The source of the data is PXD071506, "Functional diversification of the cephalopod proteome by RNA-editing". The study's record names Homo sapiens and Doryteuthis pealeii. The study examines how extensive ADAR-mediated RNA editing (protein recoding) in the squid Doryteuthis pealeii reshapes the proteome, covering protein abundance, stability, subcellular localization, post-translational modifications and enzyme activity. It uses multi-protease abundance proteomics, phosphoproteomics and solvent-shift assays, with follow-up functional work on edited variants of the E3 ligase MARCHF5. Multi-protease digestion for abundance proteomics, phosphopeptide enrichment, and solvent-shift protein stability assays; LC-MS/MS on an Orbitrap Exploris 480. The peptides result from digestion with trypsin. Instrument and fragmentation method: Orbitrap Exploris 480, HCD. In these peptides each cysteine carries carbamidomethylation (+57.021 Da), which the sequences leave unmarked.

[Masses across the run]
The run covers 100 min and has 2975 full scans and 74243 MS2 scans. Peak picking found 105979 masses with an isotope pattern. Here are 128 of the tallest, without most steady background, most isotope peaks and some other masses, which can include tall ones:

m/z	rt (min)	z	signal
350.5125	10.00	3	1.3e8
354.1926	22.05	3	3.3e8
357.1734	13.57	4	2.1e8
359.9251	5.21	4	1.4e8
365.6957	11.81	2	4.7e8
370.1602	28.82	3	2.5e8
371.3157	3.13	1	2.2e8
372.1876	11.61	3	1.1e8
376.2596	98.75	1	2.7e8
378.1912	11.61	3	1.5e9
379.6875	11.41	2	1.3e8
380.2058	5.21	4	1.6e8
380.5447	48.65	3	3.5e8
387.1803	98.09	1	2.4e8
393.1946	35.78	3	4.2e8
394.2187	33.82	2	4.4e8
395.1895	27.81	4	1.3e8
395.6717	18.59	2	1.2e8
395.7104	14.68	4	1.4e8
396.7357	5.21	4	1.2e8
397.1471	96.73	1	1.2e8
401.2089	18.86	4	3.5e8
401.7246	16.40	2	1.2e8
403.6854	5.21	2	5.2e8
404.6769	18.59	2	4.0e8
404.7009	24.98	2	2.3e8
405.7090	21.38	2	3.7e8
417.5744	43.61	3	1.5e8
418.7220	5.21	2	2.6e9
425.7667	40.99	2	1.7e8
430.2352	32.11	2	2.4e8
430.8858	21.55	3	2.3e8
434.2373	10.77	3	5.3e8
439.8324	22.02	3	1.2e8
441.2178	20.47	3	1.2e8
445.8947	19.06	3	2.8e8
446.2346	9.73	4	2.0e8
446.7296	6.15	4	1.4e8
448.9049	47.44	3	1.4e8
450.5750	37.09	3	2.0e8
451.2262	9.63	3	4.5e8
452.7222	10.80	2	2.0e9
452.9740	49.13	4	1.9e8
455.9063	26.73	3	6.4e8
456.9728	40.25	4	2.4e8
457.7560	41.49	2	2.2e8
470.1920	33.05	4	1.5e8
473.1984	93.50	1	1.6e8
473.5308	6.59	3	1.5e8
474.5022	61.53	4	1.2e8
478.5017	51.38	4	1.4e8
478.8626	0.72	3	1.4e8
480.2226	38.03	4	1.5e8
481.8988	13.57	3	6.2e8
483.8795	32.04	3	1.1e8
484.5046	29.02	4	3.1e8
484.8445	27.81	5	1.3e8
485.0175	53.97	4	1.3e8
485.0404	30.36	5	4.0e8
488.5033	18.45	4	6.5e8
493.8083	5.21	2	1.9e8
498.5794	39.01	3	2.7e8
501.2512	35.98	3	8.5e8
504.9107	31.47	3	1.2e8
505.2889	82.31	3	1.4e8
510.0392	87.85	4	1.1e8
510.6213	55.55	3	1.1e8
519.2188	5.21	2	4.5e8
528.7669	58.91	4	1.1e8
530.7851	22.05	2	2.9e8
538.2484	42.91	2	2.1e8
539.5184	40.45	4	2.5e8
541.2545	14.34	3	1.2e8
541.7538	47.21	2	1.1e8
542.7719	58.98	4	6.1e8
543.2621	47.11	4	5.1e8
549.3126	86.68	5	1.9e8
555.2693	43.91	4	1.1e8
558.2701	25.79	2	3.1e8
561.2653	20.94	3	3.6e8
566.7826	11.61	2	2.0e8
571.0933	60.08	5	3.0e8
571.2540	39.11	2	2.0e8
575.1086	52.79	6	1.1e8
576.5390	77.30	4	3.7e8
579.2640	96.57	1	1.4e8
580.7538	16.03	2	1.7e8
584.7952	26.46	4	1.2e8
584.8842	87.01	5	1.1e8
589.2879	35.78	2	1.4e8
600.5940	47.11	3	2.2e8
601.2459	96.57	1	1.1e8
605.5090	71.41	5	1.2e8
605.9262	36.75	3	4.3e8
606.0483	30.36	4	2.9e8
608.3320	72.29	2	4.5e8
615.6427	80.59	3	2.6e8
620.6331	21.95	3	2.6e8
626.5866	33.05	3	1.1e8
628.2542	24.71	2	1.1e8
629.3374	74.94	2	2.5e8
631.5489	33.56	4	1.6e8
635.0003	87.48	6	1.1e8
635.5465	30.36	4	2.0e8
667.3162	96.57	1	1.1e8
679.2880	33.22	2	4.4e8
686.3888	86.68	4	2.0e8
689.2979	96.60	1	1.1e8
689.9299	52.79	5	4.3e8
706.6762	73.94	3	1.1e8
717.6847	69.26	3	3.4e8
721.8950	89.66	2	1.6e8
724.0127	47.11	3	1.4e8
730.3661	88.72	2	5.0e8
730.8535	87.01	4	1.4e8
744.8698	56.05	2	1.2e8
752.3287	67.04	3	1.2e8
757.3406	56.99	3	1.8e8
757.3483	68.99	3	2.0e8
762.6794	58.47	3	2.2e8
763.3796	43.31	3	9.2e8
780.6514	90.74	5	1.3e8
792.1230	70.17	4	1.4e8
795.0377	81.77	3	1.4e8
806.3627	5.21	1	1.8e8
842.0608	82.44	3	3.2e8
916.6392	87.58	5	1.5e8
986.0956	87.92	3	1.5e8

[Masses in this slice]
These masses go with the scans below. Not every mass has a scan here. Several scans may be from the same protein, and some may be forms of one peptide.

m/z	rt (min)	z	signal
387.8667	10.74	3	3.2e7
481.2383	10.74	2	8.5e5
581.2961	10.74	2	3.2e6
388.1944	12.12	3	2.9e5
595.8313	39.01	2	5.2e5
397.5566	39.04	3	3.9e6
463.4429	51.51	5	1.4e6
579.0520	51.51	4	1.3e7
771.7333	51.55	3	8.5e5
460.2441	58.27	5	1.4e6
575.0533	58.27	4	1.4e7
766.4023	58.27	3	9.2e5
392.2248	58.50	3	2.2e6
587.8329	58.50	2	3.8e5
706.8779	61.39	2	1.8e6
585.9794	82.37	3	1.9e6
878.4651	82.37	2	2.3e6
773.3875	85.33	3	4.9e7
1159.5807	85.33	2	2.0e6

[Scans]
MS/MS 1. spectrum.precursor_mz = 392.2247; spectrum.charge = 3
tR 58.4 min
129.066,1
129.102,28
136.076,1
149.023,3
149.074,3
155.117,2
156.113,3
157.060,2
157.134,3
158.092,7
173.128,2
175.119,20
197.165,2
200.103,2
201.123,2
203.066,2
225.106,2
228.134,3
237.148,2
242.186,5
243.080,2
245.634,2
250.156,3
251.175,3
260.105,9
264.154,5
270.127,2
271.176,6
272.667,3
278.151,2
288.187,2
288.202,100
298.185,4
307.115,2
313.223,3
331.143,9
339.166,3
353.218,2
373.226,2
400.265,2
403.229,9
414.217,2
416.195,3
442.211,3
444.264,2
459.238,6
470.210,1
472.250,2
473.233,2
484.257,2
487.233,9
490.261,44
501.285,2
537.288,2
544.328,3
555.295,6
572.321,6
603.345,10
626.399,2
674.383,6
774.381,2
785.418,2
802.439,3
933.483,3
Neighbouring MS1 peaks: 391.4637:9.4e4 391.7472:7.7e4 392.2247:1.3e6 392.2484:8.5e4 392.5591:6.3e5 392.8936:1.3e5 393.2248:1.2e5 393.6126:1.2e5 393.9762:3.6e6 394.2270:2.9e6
Putative peptide: LKMQALSDLR (firm, 98%)
Assignments:
m/z 158.092: y1-NH3
m/z 173.128: internal LS-CO
m/z 175.119: y1
m/z 200.103: internal QA
m/z 201.123: internal LS
m/z 203.066: internal SD
m/z 242.186: b2
m/z 245.634: y4 2+
m/z 260.105: internal MQ
m/z 271.176: y2-NH3
m/z 278.151: b5-NH3 2+
m/z 288.202: y2
m/z 331.143: internal MQA
m/z 373.226: b3
m/z 403.229: y3
m/z 459.238: internal KMQA
m/z 472.250: y4-H2O
m/z 473.233: y4-NH3
m/z 484.257: b4-NH3
m/z 490.261: y4
m/z 501.285: b4
m/z 544.328: a5
m/z 555.295: b5-NH3
m/z 572.321: b5
m/z 603.345: y5
m/z 674.383: y6
m/z 785.418: y7-NH3
m/z 802.439: y7
m/z 933.483: y8

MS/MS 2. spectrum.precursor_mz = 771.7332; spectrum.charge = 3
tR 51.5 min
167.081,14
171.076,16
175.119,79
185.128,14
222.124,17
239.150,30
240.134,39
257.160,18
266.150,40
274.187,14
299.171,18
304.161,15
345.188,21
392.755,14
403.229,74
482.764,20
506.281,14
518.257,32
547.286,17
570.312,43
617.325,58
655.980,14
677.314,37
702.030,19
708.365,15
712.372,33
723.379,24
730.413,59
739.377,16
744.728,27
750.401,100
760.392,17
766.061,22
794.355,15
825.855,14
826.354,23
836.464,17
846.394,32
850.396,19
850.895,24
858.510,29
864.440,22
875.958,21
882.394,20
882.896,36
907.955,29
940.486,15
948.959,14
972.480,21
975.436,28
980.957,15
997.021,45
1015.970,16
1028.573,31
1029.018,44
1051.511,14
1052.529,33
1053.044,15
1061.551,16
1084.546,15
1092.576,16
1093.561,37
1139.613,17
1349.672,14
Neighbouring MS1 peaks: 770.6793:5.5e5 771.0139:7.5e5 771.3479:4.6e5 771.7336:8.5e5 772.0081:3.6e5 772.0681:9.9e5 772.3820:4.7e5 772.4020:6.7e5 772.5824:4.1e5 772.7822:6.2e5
Putative peptide: KQLESHLQEQSM[+15.9949]KLVDVER (firm, 99%)
Assignments:
m/z 175.119: y1
m/z 239.150: b2-H2O
m/z 240.134: b2-NH3
m/z 257.160: b2
m/z 304.161: y2
m/z 403.229: y3
m/z 482.764: b8 2+
m/z 518.257: y4
m/z 547.286: b9 2+
m/z 617.325: y5
m/z 723.379: b6
m/z 730.413: y6
m/z 739.377: y12 2+
m/z 750.401: parent-CH4SO 3+
m/z 766.061: parent-NH3 3+
m/z 836.464: b7
m/z 858.510: y7
m/z 864.440: y14 2+
m/z 875.958: y15-CH4SO 2+
m/z 907.955: y15 2+
m/z 972.480: y16 2+
m/z 997.021: y17-CH4SO 2+
m/z 1028.573: y9-CH4SO
m/z 1029.018: y17 2+
m/z 1084.546: y18-NH3 2+
m/z 1092.576: y9
m/z 1093.561: b9
m/z 1349.672: y11

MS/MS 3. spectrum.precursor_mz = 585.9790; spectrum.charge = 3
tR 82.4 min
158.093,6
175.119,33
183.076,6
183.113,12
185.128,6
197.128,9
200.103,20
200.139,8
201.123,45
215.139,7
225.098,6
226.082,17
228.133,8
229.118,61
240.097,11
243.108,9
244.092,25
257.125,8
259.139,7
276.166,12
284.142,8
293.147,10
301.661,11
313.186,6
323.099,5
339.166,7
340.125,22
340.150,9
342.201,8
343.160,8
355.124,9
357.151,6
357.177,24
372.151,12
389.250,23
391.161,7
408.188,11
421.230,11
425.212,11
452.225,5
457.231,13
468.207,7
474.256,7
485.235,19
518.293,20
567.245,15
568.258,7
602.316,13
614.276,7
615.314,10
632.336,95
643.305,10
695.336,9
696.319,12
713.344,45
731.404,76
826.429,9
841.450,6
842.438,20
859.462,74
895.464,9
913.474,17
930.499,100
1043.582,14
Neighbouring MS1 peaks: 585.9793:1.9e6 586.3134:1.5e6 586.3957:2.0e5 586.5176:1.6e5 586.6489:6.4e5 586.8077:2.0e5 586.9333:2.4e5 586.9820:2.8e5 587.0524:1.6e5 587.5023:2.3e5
Putative peptide: VELDQQIAQVNELTR (firm, 99%)
Assignments:
m/z 158.093: y1-NH3
m/z 175.119: y1
m/z 185.128: internal IA
m/z 197.128: internal LT-H2O
m/z 200.103: internal AQ
m/z 200.139: internal QV-CO
m/z 201.123: a2
m/z 215.139: internal LT
m/z 228.133: internal QV
m/z 229.118: b2
m/z 244.092: internal DQ
m/z 257.125: internal QQ
m/z 259.139: y2-NH3
m/z 276.166: y2
m/z 313.186: internal QIA
m/z 342.201: b3
m/z 343.160: internal VNE
m/z 357.177: internal LDQ
m/z 372.151: internal DQQ
m/z 389.250: y3
m/z 421.230: y7-H2O 2+
m/z 457.231: b4
m/z 485.235: internal LDQQ
m/z 518.293: y4
m/z 568.258: b5-NH3
m/z 615.314: y5-NH3
m/z 632.336: y5
m/z 695.336: b6-H2O
m/z 696.319: b6-NH3
m/z 713.344: b6
m/z 731.404: y6
m/z 826.429: b7
m/z 841.450: y7-H2O
m/z 842.438: y7-NH3
m/z 859.462: y7
m/z 913.474: y8-NH3
m/z 930.499: y8
m/z 1043.582: y9

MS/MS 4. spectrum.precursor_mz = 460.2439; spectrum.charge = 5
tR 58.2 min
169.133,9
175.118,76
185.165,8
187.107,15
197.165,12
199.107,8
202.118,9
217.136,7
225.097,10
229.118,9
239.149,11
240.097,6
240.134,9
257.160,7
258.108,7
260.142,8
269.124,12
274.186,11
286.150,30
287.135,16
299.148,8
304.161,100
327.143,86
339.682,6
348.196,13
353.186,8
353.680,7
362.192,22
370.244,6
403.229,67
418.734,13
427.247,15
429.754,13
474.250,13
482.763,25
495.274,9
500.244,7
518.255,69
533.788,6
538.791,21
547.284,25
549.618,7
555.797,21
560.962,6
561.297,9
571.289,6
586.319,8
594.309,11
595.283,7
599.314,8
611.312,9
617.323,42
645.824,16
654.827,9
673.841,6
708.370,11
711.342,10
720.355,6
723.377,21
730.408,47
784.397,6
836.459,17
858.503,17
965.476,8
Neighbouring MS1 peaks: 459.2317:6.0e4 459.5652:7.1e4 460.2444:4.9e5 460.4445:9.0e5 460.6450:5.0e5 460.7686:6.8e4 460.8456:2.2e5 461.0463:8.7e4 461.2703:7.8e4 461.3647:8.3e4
Compared with scan 2, this peptide measures about 15.99 Da lighter. Shared peaks include that scan's b9 2+, y1, y2, y3, y4, y5, y6 and y7.
Putative peptide: KQLESHLQEQSMKLVDVER (firm, 99%)
Assignments:
m/z 175.118: y1
m/z 202.118: y3 2+
m/z 225.097: internal SH
m/z 229.118: internal VE
m/z 239.149: b2-H2O
m/z 240.097: internal QE-H2O
m/z 240.134: b2-NH3
m/z 257.160: b2
m/z 258.108: internal QE
m/z 260.142: internal MK
m/z 286.150: y2-H2O
m/z 287.135: y2-NH3
m/z 304.161: y2
m/z 353.186: b6-H2O 2+
m/z 353.680: b6-NH3 2+
m/z 362.192: b6 2+
m/z 370.244: b3
m/z 403.229: y3
m/z 418.734: b7 2+
m/z 429.754: y7 2+
m/z 474.250: b8-NH3 2+
m/z 482.763: b8 2+
m/z 495.274: y8 2+
m/z 500.244: y4-H2O
m/z 518.255: y4
m/z 538.791: y9 2+
m/z 547.284: b9 2+
m/z 560.962: b14 3+
m/z 561.297: b14 3+ isotope
m/z 586.319: b5
m/z 594.309: y10-NH3 2+
m/z 599.314: y5-H2O
m/z 611.312: b10 2+
m/z 617.323: y5
m/z 645.824: b11-H2O 2+
m/z 654.827: b11 2+
m/z 708.370: b18 3+
m/z 711.342: b12-H2O 2+
m/z 720.355: b12 2+
m/z 723.377: b6
m/z 730.408: y6
m/z 784.397: b13 2+
m/z 836.459: b7
m/z 858.503: y7

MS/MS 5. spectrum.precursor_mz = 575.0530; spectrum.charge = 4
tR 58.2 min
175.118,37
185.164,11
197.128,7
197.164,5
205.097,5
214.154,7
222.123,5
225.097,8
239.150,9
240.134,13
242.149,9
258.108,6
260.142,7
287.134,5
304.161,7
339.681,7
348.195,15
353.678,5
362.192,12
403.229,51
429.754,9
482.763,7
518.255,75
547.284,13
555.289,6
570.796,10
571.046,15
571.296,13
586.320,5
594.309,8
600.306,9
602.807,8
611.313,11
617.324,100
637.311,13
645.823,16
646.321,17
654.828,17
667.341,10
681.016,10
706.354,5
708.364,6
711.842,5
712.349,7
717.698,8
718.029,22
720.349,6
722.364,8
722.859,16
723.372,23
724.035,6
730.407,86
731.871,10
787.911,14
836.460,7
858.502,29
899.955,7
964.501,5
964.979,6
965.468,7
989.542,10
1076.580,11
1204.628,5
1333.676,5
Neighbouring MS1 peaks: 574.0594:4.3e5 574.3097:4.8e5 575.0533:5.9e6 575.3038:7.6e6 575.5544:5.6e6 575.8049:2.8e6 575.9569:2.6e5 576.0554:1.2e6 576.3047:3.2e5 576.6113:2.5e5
Same neutral mass as scan 4, in a different charge state and at about the same time. Shared peaks include that scan's y1, y2, y3, y4, y5, y6, y7 and y7 2+.
Putative peptide: KQLESHLQEQSMKLVDVER (firm, 99%)
Assignments:
m/z 175.118: y1
m/z 214.154: internal QL-CO
m/z 225.097: internal SH
m/z 239.150: b2-H2O
m/z 240.134: b2-NH3
m/z 242.149: internal QL
m/z 258.108: internal QE
m/z 260.142: internal MK
m/z 287.134: y2-NH3
m/z 304.161: y2
m/z 353.678: b6-NH3 2+
m/z 362.192: b6 2+
m/z 403.229: y3
m/z 429.754: y7 2+
m/z 482.763: b8 2+
m/z 518.255: y4
m/z 547.284: b9 2+
m/z 570.796: parent-NH3 4+
m/z 571.046: parent-NH3 4+ isotope
m/z 571.296: y14 3+
m/z 586.320: b5
m/z 594.309: y10-NH3 2+
m/z 600.306: y15 3+
m/z 611.313: b10 2+
m/z 617.324: y5
m/z 645.823: b11-H2O 2+
m/z 646.321: b11-NH3 2+
m/z 654.828: b11 2+
m/z 667.341: y11 2+
m/z 681.016: y17 3+
m/z 706.354: b6-NH3
m/z 708.364: b18 3+
m/z 711.842: b12-NH3 2+
m/z 712.349: b12-NH3 2+ isotope
m/z 720.349: b12 2+
m/z 722.364: y12-H2O 2+
m/z 722.859: y12-NH3 2+
m/z 723.372: b6
m/z 730.407: y6
m/z 787.911: y13 2+
m/z 836.460: b7
m/z 858.502: y7
m/z 899.955: y15 2+
m/z 989.542: y8
m/z 1076.580: y9
m/z 1204.628: y10
m/z 1333.676: y11

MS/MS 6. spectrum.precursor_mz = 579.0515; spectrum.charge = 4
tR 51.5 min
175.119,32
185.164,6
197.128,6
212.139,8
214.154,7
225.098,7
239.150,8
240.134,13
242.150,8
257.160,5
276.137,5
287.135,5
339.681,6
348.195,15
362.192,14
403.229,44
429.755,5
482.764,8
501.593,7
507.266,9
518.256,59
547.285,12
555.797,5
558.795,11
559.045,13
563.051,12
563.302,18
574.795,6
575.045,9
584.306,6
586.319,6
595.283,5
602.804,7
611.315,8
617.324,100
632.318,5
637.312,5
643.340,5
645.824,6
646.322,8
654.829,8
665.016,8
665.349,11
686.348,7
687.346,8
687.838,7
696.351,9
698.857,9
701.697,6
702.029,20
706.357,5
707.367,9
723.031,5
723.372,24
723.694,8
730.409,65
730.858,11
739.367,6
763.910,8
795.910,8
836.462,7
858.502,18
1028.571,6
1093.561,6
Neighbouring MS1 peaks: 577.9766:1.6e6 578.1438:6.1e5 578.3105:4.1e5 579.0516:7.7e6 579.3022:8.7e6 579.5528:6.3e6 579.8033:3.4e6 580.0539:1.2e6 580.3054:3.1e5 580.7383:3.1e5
The same neutral mass as scan 2, at another charge and at about the same time. Shared peaks include scan 2's b9 2+, y1, y3, y4, y5, y6, y7 and y12 2+.
Putative peptide: KQLESHLQEQSM[+15.9949]KLVDVER (firm, 99%)
Assignments:
m/z 175.119: y1
m/z 214.154: internal QL-CO
m/z 225.098: internal SH
m/z 239.150: b2-H2O
m/z 240.134: b2-NH3
m/z 242.150: internal QL
m/z 257.160: b2
m/z 276.137: internal M[+15.9949]K
m/z 287.135: y2-NH3
m/z 362.192: b6 2+
m/z 403.229: y3
m/z 429.755: y7 2+
m/z 482.764: b8 2+
m/z 518.256: y4
m/z 547.285: b9 2+
m/z 563.051: parent-CH4SO 4+
m/z 563.302: parent-CH4SO 4+ isotope
m/z 574.795: parent-NH3 4+
m/z 575.045: parent-NH3 4+ isotope
m/z 586.319: b5
m/z 602.804: b10-NH3 2+
m/z 611.315: b10 2+
m/z 617.324: y5
m/z 645.824: b11-H2O 2+
m/z 646.322: b11-NH3 2+
m/z 654.829: b11 2+
m/z 686.348: y17 3+
m/z 706.357: b6-NH3
m/z 707.367: y12-CH4SO 2+
m/z 723.372: b6
m/z 730.409: y6
m/z 730.858: y12-NH3 2+
m/z 739.367: y12 2+
m/z 763.910: y13-CH4SO 2+
m/z 795.910: y13 2+
m/z 836.462: b7
m/z 858.502: y7
m/z 1028.571: y9-CH4SO
m/z 1093.561: b9

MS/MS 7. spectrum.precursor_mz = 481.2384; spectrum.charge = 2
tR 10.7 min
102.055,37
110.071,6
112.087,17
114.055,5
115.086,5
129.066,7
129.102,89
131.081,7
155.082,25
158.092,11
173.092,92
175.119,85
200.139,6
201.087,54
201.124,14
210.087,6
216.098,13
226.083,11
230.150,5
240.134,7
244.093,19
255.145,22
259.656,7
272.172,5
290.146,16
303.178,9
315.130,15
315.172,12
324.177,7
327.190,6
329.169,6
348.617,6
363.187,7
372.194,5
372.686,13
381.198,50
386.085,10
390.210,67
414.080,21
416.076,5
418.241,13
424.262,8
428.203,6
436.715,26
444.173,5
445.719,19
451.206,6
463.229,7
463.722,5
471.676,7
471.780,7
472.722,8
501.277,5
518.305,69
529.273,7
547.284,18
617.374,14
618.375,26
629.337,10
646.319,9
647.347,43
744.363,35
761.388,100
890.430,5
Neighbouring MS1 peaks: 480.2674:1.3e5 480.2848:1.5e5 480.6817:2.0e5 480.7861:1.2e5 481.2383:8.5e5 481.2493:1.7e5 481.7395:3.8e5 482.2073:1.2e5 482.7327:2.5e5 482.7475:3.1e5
Putative peptide: AENEKSQR (firm, 99%)
Assignments:
m/z 102.055: imm E
m/z 112.087: imm R-NH3
m/z 158.092: y1-NH3
m/z 173.092: a2
m/z 175.119: y1
m/z 201.087: b2
m/z 216.098: internal SQ
m/z 226.083: internal EN-H2O
m/z 244.093: internal EN
m/z 259.656: y4 2+
m/z 303.178: y2
m/z 315.130: b3
m/z 315.172: y5-H2O 2+
m/z 324.177: y5 2+
m/z 372.686: y6-NH3 2+
m/z 381.198: y6 2+
m/z 390.210: y3
m/z 436.715: y7-H2O 2+
m/z 444.173: b4
m/z 445.719: y7 2+
m/z 472.722: parent-NH3 2+
m/z 501.277: y4-NH3
m/z 518.305: y4
m/z 629.337: y5-H2O
m/z 647.347: y5
m/z 744.363: y6-NH3
m/z 761.388: y6
m/z 890.430: y7

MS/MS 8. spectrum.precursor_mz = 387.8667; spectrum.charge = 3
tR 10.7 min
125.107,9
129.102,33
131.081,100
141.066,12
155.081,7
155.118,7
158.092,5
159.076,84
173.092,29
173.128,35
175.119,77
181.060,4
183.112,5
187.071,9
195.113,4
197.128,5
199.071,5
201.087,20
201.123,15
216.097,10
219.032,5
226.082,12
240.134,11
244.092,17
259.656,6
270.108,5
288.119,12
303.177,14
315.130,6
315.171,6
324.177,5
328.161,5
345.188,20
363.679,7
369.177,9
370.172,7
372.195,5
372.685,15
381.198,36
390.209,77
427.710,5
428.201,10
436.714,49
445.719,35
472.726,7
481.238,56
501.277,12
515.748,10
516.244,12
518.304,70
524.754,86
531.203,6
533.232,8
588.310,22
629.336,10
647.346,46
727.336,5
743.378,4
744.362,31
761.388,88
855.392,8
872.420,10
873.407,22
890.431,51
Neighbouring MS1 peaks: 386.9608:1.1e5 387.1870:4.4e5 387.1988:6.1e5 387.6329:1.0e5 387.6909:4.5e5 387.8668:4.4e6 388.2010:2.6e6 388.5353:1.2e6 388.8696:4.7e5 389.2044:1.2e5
Compared with scan 7, this peptide measures about 200.12 Da heavier. The two peak together, so the shorter may have broken off the longer in the ion source. Recurring here: scan 7's y4, y4 2+, y5, y5 2+, y6, y6 2+, y7 and y7 2+.
Putative peptide: LSAENEKSQR (firm, 99%)
Assignments:
m/z 131.081: internal SA-CO
m/z 141.066: internal SA-H2O
m/z 158.092: y1-NH3
m/z 159.076: internal SA
m/z 173.092: internal AE-CO
m/z 173.128: a2
m/z 175.119: y1
m/z 183.112: b2-H2O
m/z 201.087: internal AE
m/z 201.123: b2
m/z 216.097: internal SQ
m/z 226.082: internal EN-H2O
m/z 244.092: internal EN
m/z 259.656: y4 2+
m/z 270.108: internal SAE-H2O
m/z 288.119: internal SAE
m/z 303.177: y2
m/z 315.130: internal AEN
m/z 315.171: y5-H2O 2+
m/z 324.177: y5 2+
m/z 372.195: y3-H2O
m/z 372.685: y6-NH3 2+
m/z 381.198: y6 2+
m/z 390.209: y3
m/z 436.714: y7-H2O 2+
m/z 445.719: y7 2+
m/z 472.726: y8-NH3 2+
m/z 481.238: y8 2+
m/z 501.277: y4-NH3
m/z 515.748: y9-H2O 2+
m/z 516.244: y9-NH3 2+
m/z 518.304: y4
m/z 524.754: y9 2+
m/z 629.336: y5-H2O
m/z 647.346: y5
m/z 743.378: y6-H2O
m/z 744.362: y6-NH3
m/z 761.388: y6
m/z 872.420: y7-H2O
m/z 873.407: y7-NH3
m/z 890.431: y7

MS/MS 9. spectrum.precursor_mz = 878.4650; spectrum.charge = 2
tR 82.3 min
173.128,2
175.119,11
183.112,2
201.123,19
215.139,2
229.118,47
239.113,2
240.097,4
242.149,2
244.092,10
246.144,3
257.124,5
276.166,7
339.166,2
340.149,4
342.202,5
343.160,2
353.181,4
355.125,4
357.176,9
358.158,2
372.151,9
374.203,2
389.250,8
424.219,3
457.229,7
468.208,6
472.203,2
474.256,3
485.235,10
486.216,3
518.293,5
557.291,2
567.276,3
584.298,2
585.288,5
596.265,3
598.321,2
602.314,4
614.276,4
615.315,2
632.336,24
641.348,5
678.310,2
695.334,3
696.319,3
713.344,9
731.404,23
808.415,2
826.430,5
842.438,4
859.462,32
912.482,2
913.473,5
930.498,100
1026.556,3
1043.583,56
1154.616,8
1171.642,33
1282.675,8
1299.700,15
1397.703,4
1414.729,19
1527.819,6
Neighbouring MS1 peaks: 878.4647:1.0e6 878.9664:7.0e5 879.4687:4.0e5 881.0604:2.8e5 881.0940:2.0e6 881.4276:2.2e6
The same neutral mass as scan 3, in a different charge state and at about the same time. Recurring here: scan 3's y2, y3, y4, y5, y6, y7, y8 and y9.
Putative peptide: VELDQQIAQVNELTR (firm, 99%)
Assignments:
m/z 175.119: y1
m/z 201.123: a2
m/z 215.139: internal LT
m/z 229.118: b2
m/z 242.149: internal QI
m/z 244.092: internal DQ
m/z 257.124: internal QQ
m/z 276.166: y2
m/z 340.149: internal ELD-H2O
m/z 342.202: b3
m/z 343.160: internal VNE
m/z 357.176: internal LDQ
m/z 358.158: internal ELD
m/z 372.151: internal DQQ
m/z 389.250: y3
m/z 457.229: b4
m/z 485.235: internal LDQQ
m/z 486.216: internal ELDQ
m/z 518.293: y4
m/z 557.291: a5
m/z 567.276: b5-H2O
m/z 585.288: b5
m/z 615.315: y5-NH3
m/z 632.336: y5
m/z 641.348: y11-H2O 2+
m/z 695.334: b6-H2O
m/z 696.319: b6-NH3
m/z 713.344: b6
m/z 731.404: y6
m/z 808.415: b7-H2O
m/z 826.430: b7
m/z 842.438: y7-NH3
m/z 859.462: y7
m/z 912.482: y8-H2O
m/z 913.473: y8-NH3
m/z 930.498: y8
m/z 1026.556: y9-NH3
m/z 1043.583: y9
m/z 1154.616: y10-NH3
m/z 1171.642: y10
m/z 1282.675: y11-NH3
m/z 1299.700: y11
m/z 1397.703: y12-NH3
m/z 1414.729: y12
m/z 1527.819: y13

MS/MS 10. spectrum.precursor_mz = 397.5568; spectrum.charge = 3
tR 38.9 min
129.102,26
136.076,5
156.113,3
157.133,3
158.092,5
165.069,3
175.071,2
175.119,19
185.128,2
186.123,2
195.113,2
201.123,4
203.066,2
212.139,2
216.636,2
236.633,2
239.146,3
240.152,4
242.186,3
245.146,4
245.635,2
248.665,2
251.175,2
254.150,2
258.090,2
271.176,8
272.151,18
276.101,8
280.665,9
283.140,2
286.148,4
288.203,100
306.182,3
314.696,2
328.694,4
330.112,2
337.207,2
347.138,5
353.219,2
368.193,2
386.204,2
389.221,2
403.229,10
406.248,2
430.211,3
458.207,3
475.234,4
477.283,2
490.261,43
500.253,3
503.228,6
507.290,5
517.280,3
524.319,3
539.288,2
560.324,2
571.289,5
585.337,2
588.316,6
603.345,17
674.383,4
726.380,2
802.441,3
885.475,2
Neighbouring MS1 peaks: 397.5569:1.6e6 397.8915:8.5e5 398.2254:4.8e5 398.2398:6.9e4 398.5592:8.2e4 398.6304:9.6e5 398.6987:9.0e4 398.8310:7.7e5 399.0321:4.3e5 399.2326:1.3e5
Compared with scan 1, this peptide measures about 16.00 Da heavier. Shared peaks include that scan's y1, y2, y3, y4, y4 2+, y5, y6 and y7. Moved by the same mass: that scan's b3 to 389.221, b4 to 517.280, b5 to 588.316.
Putative peptide: LKM[+15.9949]QALSDLR (firm, 99%)
Assignments:
m/z 157.133: internal AL-CO
m/z 158.092: y1-NH3
m/z 175.071: internal SD-CO
m/z 175.119: y1
m/z 185.128: internal AL
m/z 195.113: b3 2+
m/z 201.123: internal LS
m/z 203.066: internal SD
m/z 242.186: b2
m/z 245.635: y4 2+
m/z 271.176: y2-NH3
m/z 276.101: internal M[+15.9949]Q
m/z 286.148: b5-NH3 2+
m/z 288.203: y2
m/z 347.138: internal M[+15.9949]QA
m/z 386.204: y3-NH3
m/z 389.221: b3
m/z 403.229: y3
m/z 475.234: internal KM[+15.9949]QA
m/z 490.261: y4
m/z 500.253: b4-NH3
m/z 507.290: y9-CH4SO 2+
m/z 517.280: b4
m/z 524.319: b5-CH4SO
m/z 539.288: y9 2+
m/z 560.324: a5
m/z 571.289: b5-NH3
m/z 585.337: y5-H2O
m/z 588.316: b5
m/z 603.345: y5
m/z 674.383: y6
m/z 802.441: y7
m/z 885.475: y8-CH4SO

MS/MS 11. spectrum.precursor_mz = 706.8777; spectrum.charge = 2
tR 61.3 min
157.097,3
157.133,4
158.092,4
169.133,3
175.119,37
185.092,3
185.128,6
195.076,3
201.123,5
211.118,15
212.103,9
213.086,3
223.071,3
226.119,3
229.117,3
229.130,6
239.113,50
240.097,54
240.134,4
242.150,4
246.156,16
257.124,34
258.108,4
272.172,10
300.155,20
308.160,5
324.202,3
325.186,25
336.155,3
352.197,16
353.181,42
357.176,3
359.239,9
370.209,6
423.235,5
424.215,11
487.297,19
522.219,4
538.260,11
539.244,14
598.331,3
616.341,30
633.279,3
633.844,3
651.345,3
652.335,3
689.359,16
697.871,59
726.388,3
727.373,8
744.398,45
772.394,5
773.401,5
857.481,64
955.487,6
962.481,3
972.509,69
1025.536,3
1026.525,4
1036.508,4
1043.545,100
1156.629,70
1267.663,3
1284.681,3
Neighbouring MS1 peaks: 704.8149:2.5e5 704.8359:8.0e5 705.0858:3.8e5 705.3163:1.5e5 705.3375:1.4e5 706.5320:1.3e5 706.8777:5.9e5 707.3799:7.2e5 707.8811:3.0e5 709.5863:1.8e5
Putative peptide: QQIADLQEQIAR (firm, 99%)
Assignments:
m/z 157.133: internal IA-CO
m/z 158.092: y1-NH3
m/z 175.119: y1
m/z 185.128: internal IA
m/z 201.123: internal DL-CO
m/z 229.117: internal DL
m/z 229.130: a2
m/z 239.113: b2-H2O
m/z 240.097: b2-NH3
m/z 242.150: internal QI
m/z 246.156: y2
m/z 257.124: b2
m/z 258.108: internal QE
m/z 300.155: internal IAD
m/z 352.197: b3-H2O
m/z 353.181: b3-NH3
m/z 357.176: internal DLQ
m/z 359.239: y3
m/z 370.209: b3
m/z 423.235: b4-H2O
m/z 424.215: b4-NH3
m/z 487.297: y4
m/z 538.260: b5-H2O
m/z 539.244: b5-NH3
m/z 598.331: y5-H2O
m/z 616.341: y5
m/z 633.844: y11-H2O 2+
m/z 651.345: b6-H2O
m/z 652.335: b6-NH3
m/z 697.871: parent-H2O 2+
m/z 726.388: y6-H2O
m/z 727.373: y6-NH3
m/z 744.398: y6
m/z 857.481: y7
m/z 955.487: y8-NH3
m/z 972.509: y8
m/z 1025.536: y9-H2O
m/z 1026.525: y9-NH3
m/z 1036.508: b9-H2O
m/z 1043.545: y9
m/z 1156.629: y10
m/z 1267.663: y11-NH3
m/z 1284.681: y11

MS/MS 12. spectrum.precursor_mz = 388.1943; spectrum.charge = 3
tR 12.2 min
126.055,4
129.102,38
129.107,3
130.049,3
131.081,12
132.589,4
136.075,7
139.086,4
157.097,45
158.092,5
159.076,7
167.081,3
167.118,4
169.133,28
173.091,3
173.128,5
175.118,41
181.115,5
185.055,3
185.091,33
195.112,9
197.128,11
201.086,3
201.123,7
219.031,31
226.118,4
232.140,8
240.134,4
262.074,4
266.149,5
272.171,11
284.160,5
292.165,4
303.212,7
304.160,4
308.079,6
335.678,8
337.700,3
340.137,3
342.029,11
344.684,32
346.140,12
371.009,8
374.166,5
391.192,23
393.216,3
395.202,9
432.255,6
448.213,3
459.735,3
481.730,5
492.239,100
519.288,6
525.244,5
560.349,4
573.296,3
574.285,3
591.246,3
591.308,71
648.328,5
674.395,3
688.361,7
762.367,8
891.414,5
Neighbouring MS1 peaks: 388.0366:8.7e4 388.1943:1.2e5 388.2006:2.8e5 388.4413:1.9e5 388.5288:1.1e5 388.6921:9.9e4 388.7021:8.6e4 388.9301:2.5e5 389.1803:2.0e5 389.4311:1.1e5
Compared with scan 8, this peptide measures about 0.98 Da heavier. Shared peaks include scan 8's b2 and y1. Moved by the same mass: that scan's y2 to 304.160, y3 to 391.192, y4 to 519.288, y5 to 648.328, y6 to 762.367.
Putative peptide: LSAENEKSQ[+0.9840]R (firm, 99%)
Assignments:
m/z 158.092: y1-NH3
m/z 173.128: a2
m/z 175.118: y1
m/z 201.123: b2
m/z 304.160: y2
m/z 374.166: y3-NH3
m/z 391.192: y3
m/z 481.730: y8 2+
m/z 519.288: y4
m/z 525.244: y9 2+
m/z 648.328: y5
m/z 762.367: y6
m/z 891.414: y7

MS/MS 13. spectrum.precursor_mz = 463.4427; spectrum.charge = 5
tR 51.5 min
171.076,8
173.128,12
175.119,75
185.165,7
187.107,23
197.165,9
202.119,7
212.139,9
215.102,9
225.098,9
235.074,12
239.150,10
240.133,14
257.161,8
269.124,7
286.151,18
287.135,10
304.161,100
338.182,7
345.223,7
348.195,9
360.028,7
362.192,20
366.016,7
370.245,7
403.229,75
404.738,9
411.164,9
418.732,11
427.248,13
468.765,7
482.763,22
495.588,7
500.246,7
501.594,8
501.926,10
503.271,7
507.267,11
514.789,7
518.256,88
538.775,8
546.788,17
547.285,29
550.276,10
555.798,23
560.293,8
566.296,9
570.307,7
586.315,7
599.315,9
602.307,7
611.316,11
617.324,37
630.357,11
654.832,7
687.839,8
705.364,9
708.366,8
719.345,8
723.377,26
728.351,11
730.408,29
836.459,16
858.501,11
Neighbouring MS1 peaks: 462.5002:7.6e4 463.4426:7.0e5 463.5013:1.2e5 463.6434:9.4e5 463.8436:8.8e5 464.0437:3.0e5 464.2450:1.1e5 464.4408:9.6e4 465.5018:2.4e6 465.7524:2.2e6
Same neutral mass as scan 6, in a different charge state and at about the same time. The peaks in common include that scan's b10 2+, b11 2+, y1, y3, y4, y5, y6 and y7.
Putative peptide: KQLESHLQEQSM[+15.9949]KLVDVER (firm, 99%)
Assignments:
m/z 175.119: y1
m/z 187.107: internal VD-CO
m/z 202.119: y3 2+
m/z 215.102: internal VD
m/z 225.098: internal SH
m/z 235.074: internal SM[+15.9949]
m/z 239.150: b2-H2O
m/z 240.133: b2-NH3
m/z 257.161: b2
m/z 286.151: y2-H2O
m/z 287.135: y2-NH3
m/z 304.161: y2
m/z 338.182: internal SHL
m/z 362.192: b6 2+
m/z 370.245: b3
m/z 403.229: y3
m/z 418.732: b7 2+
m/z 482.763: b8 2+
m/z 500.246: y4-H2O
m/z 503.271: y8 2+
m/z 514.789: y9-CH4SO 2+
m/z 518.256: y4
m/z 538.775: b9-NH3 2+
m/z 546.788: y9 2+
m/z 547.285: b9 2+
m/z 566.296: b14 3+
m/z 586.315: b5
m/z 599.315: b15 3+
m/z 602.307: b10-H2O 2+
m/z 611.316: b10 2+
m/z 617.324: y5
m/z 654.832: b11 2+
m/z 705.364: b6-H2O
m/z 719.345: b12-H2O 2+
m/z 723.377: b6
m/z 728.351: b12 2+
m/z 730.408: y6
m/z 836.459: b7
m/z 858.501: y7

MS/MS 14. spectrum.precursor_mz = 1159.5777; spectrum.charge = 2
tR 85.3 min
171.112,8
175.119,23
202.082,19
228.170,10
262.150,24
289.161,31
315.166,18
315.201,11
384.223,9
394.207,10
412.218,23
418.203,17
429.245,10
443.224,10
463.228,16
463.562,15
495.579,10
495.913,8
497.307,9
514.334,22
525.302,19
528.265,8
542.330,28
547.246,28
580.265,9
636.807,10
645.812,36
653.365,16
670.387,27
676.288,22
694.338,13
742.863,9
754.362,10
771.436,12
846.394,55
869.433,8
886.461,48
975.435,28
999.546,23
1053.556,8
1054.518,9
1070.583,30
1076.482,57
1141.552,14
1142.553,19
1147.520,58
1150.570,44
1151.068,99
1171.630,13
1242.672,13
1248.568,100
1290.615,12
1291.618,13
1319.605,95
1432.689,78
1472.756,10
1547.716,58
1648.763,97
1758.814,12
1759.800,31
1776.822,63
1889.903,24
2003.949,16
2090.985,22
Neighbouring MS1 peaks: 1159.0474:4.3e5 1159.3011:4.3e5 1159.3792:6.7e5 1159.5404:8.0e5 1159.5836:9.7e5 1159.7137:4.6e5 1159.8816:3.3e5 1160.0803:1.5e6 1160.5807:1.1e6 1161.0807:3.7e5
Putative peptide: KVSNLQTDLATATEGLEEENR (firm, 99%)
Assignments:
m/z 171.112: internal GL
m/z 175.119: y1
m/z 202.082: internal SN
m/z 228.170: b2
m/z 289.161: y2
m/z 315.166: internal SNL
m/z 315.201: b3
m/z 412.218: b4-NH3
m/z 418.203: y3
m/z 429.245: b4
m/z 443.224: internal SNLQ
m/z 514.334: a5
m/z 525.302: b5-NH3
m/z 542.330: b5
m/z 547.246: y4
m/z 653.365: b6-NH3
m/z 670.387: b6
m/z 676.288: y5
m/z 771.436: b7
m/z 846.394: y7
m/z 869.433: b8-NH3
m/z 886.461: b8
m/z 975.435: y8
m/z 999.546: b9
m/z 1053.556: b10-NH3
m/z 1070.583: b10
m/z 1076.482: y9
m/z 1147.520: y10
m/z 1150.570: parent-H2O 2+
m/z 1151.068: parent-NH3 2+
m/z 1171.630: b11
m/z 1242.672: b12
m/z 1248.568: y11
m/z 1319.605: y12
m/z 1432.689: y13
m/z 1472.756: b14
m/z 1547.716: y14
m/z 1648.763: y15
m/z 1758.814: y16-H2O
m/z 1759.800: y16-NH3
m/z 1776.822: y16
m/z 1889.903: y17
m/z 2003.949: y18
m/z 2090.985: y19

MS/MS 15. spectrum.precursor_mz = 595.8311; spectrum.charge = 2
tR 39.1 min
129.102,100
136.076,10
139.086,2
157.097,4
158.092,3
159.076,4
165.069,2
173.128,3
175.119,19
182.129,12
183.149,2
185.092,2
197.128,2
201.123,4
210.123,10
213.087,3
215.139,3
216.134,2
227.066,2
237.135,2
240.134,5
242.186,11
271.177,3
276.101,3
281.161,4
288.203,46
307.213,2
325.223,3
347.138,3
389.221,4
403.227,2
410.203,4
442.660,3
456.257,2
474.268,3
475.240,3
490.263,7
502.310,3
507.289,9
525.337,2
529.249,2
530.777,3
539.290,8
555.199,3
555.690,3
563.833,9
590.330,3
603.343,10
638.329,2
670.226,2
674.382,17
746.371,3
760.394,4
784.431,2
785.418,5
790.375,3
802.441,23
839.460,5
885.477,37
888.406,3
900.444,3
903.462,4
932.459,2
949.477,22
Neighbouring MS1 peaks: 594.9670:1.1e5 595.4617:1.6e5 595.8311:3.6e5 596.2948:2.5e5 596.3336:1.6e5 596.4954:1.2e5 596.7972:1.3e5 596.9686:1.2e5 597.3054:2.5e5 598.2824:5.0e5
Same neutral mass as scan 10, in a different charge state and at about the same time. The peaks in common include scan 10's y1, y2, y3, y4, y5, y6, y7 and y9 2+.
Putative peptide: LKM[+15.9949]QALSDLR (firm, 99%)
Assignments:
m/z 158.092: y1-NH3
m/z 175.119: y1
m/z 242.186: b2
m/z 271.177: y2-NH3
m/z 288.203: y2
m/z 325.223: b3-CH4SO
m/z 347.138: internal M[+15.9949]QA
m/z 389.221: b3
m/z 403.227: y3
m/z 475.240: y8 2+
m/z 490.263: y4
m/z 507.289: y9-CH4SO 2+
m/z 530.777: y9-NH3 2+
m/z 539.290: y9 2+
m/z 563.833: parent-CH4SO 2+
m/z 603.343: y5
m/z 674.382: y6
m/z 784.431: y7-H2O
m/z 785.418: y7-NH3
m/z 802.441: y7
m/z 839.460: b8-CH4SO
m/z 885.477: y8-CH4SO
m/z 903.462: b8
m/z 949.477: y8

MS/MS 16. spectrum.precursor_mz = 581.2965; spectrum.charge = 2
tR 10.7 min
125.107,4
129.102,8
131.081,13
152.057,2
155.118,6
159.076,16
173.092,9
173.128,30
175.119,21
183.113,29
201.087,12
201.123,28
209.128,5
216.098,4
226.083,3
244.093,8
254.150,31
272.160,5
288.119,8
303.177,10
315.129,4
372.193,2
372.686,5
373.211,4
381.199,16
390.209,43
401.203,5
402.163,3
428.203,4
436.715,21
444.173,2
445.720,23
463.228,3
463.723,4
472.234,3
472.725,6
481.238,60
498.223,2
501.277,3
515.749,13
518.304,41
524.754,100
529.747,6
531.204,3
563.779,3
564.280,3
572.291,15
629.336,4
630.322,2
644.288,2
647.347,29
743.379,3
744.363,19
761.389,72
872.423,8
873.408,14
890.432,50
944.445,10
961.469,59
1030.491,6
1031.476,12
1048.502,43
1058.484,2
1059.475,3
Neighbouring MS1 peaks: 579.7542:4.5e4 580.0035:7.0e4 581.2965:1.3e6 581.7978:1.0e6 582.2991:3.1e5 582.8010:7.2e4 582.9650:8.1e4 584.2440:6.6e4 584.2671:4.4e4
The same neutral mass as scan 8, in a different charge state and at about the same time. Recurring here: scan 8's y4, y5, y6, y6 2+, y7, y7 2+, y8 2+ and y9 2+.
Putative peptide: LSAENEKSQR (firm, 99%)
Assignments:
m/z 131.081: internal SA-CO
m/z 159.076: internal SA
m/z 173.092: internal AE-CO
m/z 173.128: a2
m/z 175.119: y1
m/z 183.113: b2-H2O
m/z 201.087: internal AE
m/z 201.123: b2
m/z 216.098: internal SQ
m/z 226.083: internal EN-H2O
m/z 244.093: internal EN
m/z 254.150: b3-H2O
m/z 272.160: b3
m/z 288.119: internal SAE
m/z 303.177: y2
m/z 315.129: internal AEN
m/z 372.686: y6-NH3 2+
m/z 373.211: a4
m/z 381.199: y6 2+
m/z 390.209: y3
m/z 401.203: b4
m/z 402.163: internal SAEN
m/z 436.715: y7-H2O 2+
m/z 444.173: internal AENE
m/z 445.720: y7 2+
m/z 472.234: y8-H2O 2+
m/z 472.725: y8-NH3 2+
m/z 481.238: y8 2+
m/z 498.223: b5-NH3
m/z 501.277: y4-NH3
m/z 515.749: y9-H2O 2+
m/z 518.304: y4
m/z 524.754: y9 2+
m/z 572.291: parent-H2O 2+
m/z 629.336: y5-H2O
m/z 630.322: y5-NH3
m/z 644.288: b6
m/z 647.347: y5
m/z 743.379: y6-H2O
m/z 744.363: y6-NH3
m/z 761.389: y6
m/z 872.423: y7-H2O
m/z 873.408: y7-NH3
m/z 890.432: y7
m/z 944.445: y8-NH3
m/z 961.469: y8
m/z 1030.491: y9-H2O
m/z 1031.476: y9-NH3
m/z 1048.502: y9

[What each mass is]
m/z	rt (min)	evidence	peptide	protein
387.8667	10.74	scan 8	LSAENEKSQR	Non-muscle myosin II heavy chain (Q8SWQ7)
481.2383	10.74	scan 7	AENEKSQR	Non-muscle myosin II heavy chain (Q8SWQ7)
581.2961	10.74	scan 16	LSAENEKSQR	Non-muscle myosin II heavy chain (Q8SWQ7)
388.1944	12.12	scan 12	LSAENEKSQ[+0.9840]R	Non-muscle myosin II heavy chain (Q8SWQ7)
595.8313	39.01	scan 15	LKM[+15.9949]QALSDLR	Non-muscle myosin II heavy chain (Q8SWQ7)
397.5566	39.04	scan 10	LKM[+15.9949]QALSDLR	Non-muscle myosin II heavy chain (Q8SWQ7)
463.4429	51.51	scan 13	KQLESHLQEQSM[+15.9949]KLVDVER	Non-muscle myosin II heavy chain (Q8SWQ7)
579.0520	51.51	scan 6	KQLESHLQEQSM[+15.9949]KLVDVER	Non-muscle myosin II heavy chain (Q8SWQ7)
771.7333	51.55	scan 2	KQLESHLQEQSM[+15.9949]KLVDVER	Non-muscle myosin II heavy chain (Q8SWQ7)
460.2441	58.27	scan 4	KQLESHLQEQSMKLVDVER	Non-muscle myosin II heavy chain (Q8SWQ7)
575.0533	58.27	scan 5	KQLESHLQEQSMKLVDVER	Non-muscle myosin II heavy chain (Q8SWQ7)
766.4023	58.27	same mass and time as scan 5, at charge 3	KQLESHLQEQSMKLVDVER	Non-muscle myosin II heavy chain (Q8SWQ7)
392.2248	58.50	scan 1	LKMQALSDLR	Non-muscle myosin II heavy chain (Q8SWQ7)
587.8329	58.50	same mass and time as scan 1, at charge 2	LKMQALSDLR	Non-muscle myosin II heavy chain (Q8SWQ7)
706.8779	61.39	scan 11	QQIADLQEQIAR	Non-muscle myosin II heavy chain (Q8SWQ7)
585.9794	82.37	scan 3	VELDQQIAQVNELTR	Non-muscle myosin II heavy chain (Q8SWQ7)
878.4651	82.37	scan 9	VELDQQIAQVNELTR	Non-muscle myosin II heavy chain (Q8SWQ7)
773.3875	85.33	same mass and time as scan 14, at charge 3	KVSNLQTDLATATEGLEEENR	Non-muscle myosin II heavy chain (Q8SWQ7)
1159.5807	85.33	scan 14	KVSNLQTDLATATEGLEEENR	Non-muscle myosin II heavy chain (Q8SWQ7)

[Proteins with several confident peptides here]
- Scans 1, 2, 3, 4, 5, 6, 7, 8, 9, 10, 11, 12, 13, 14, 15 and 16: 7 peptides of Non-muscle myosin II heavy chain (Q8SWQ7, Doryteuthis pealeii). These scans cover residues 1256-1274, 1310-1340, 1407-1418, 1435-1449 and 1468-1477 of its 1964 residues.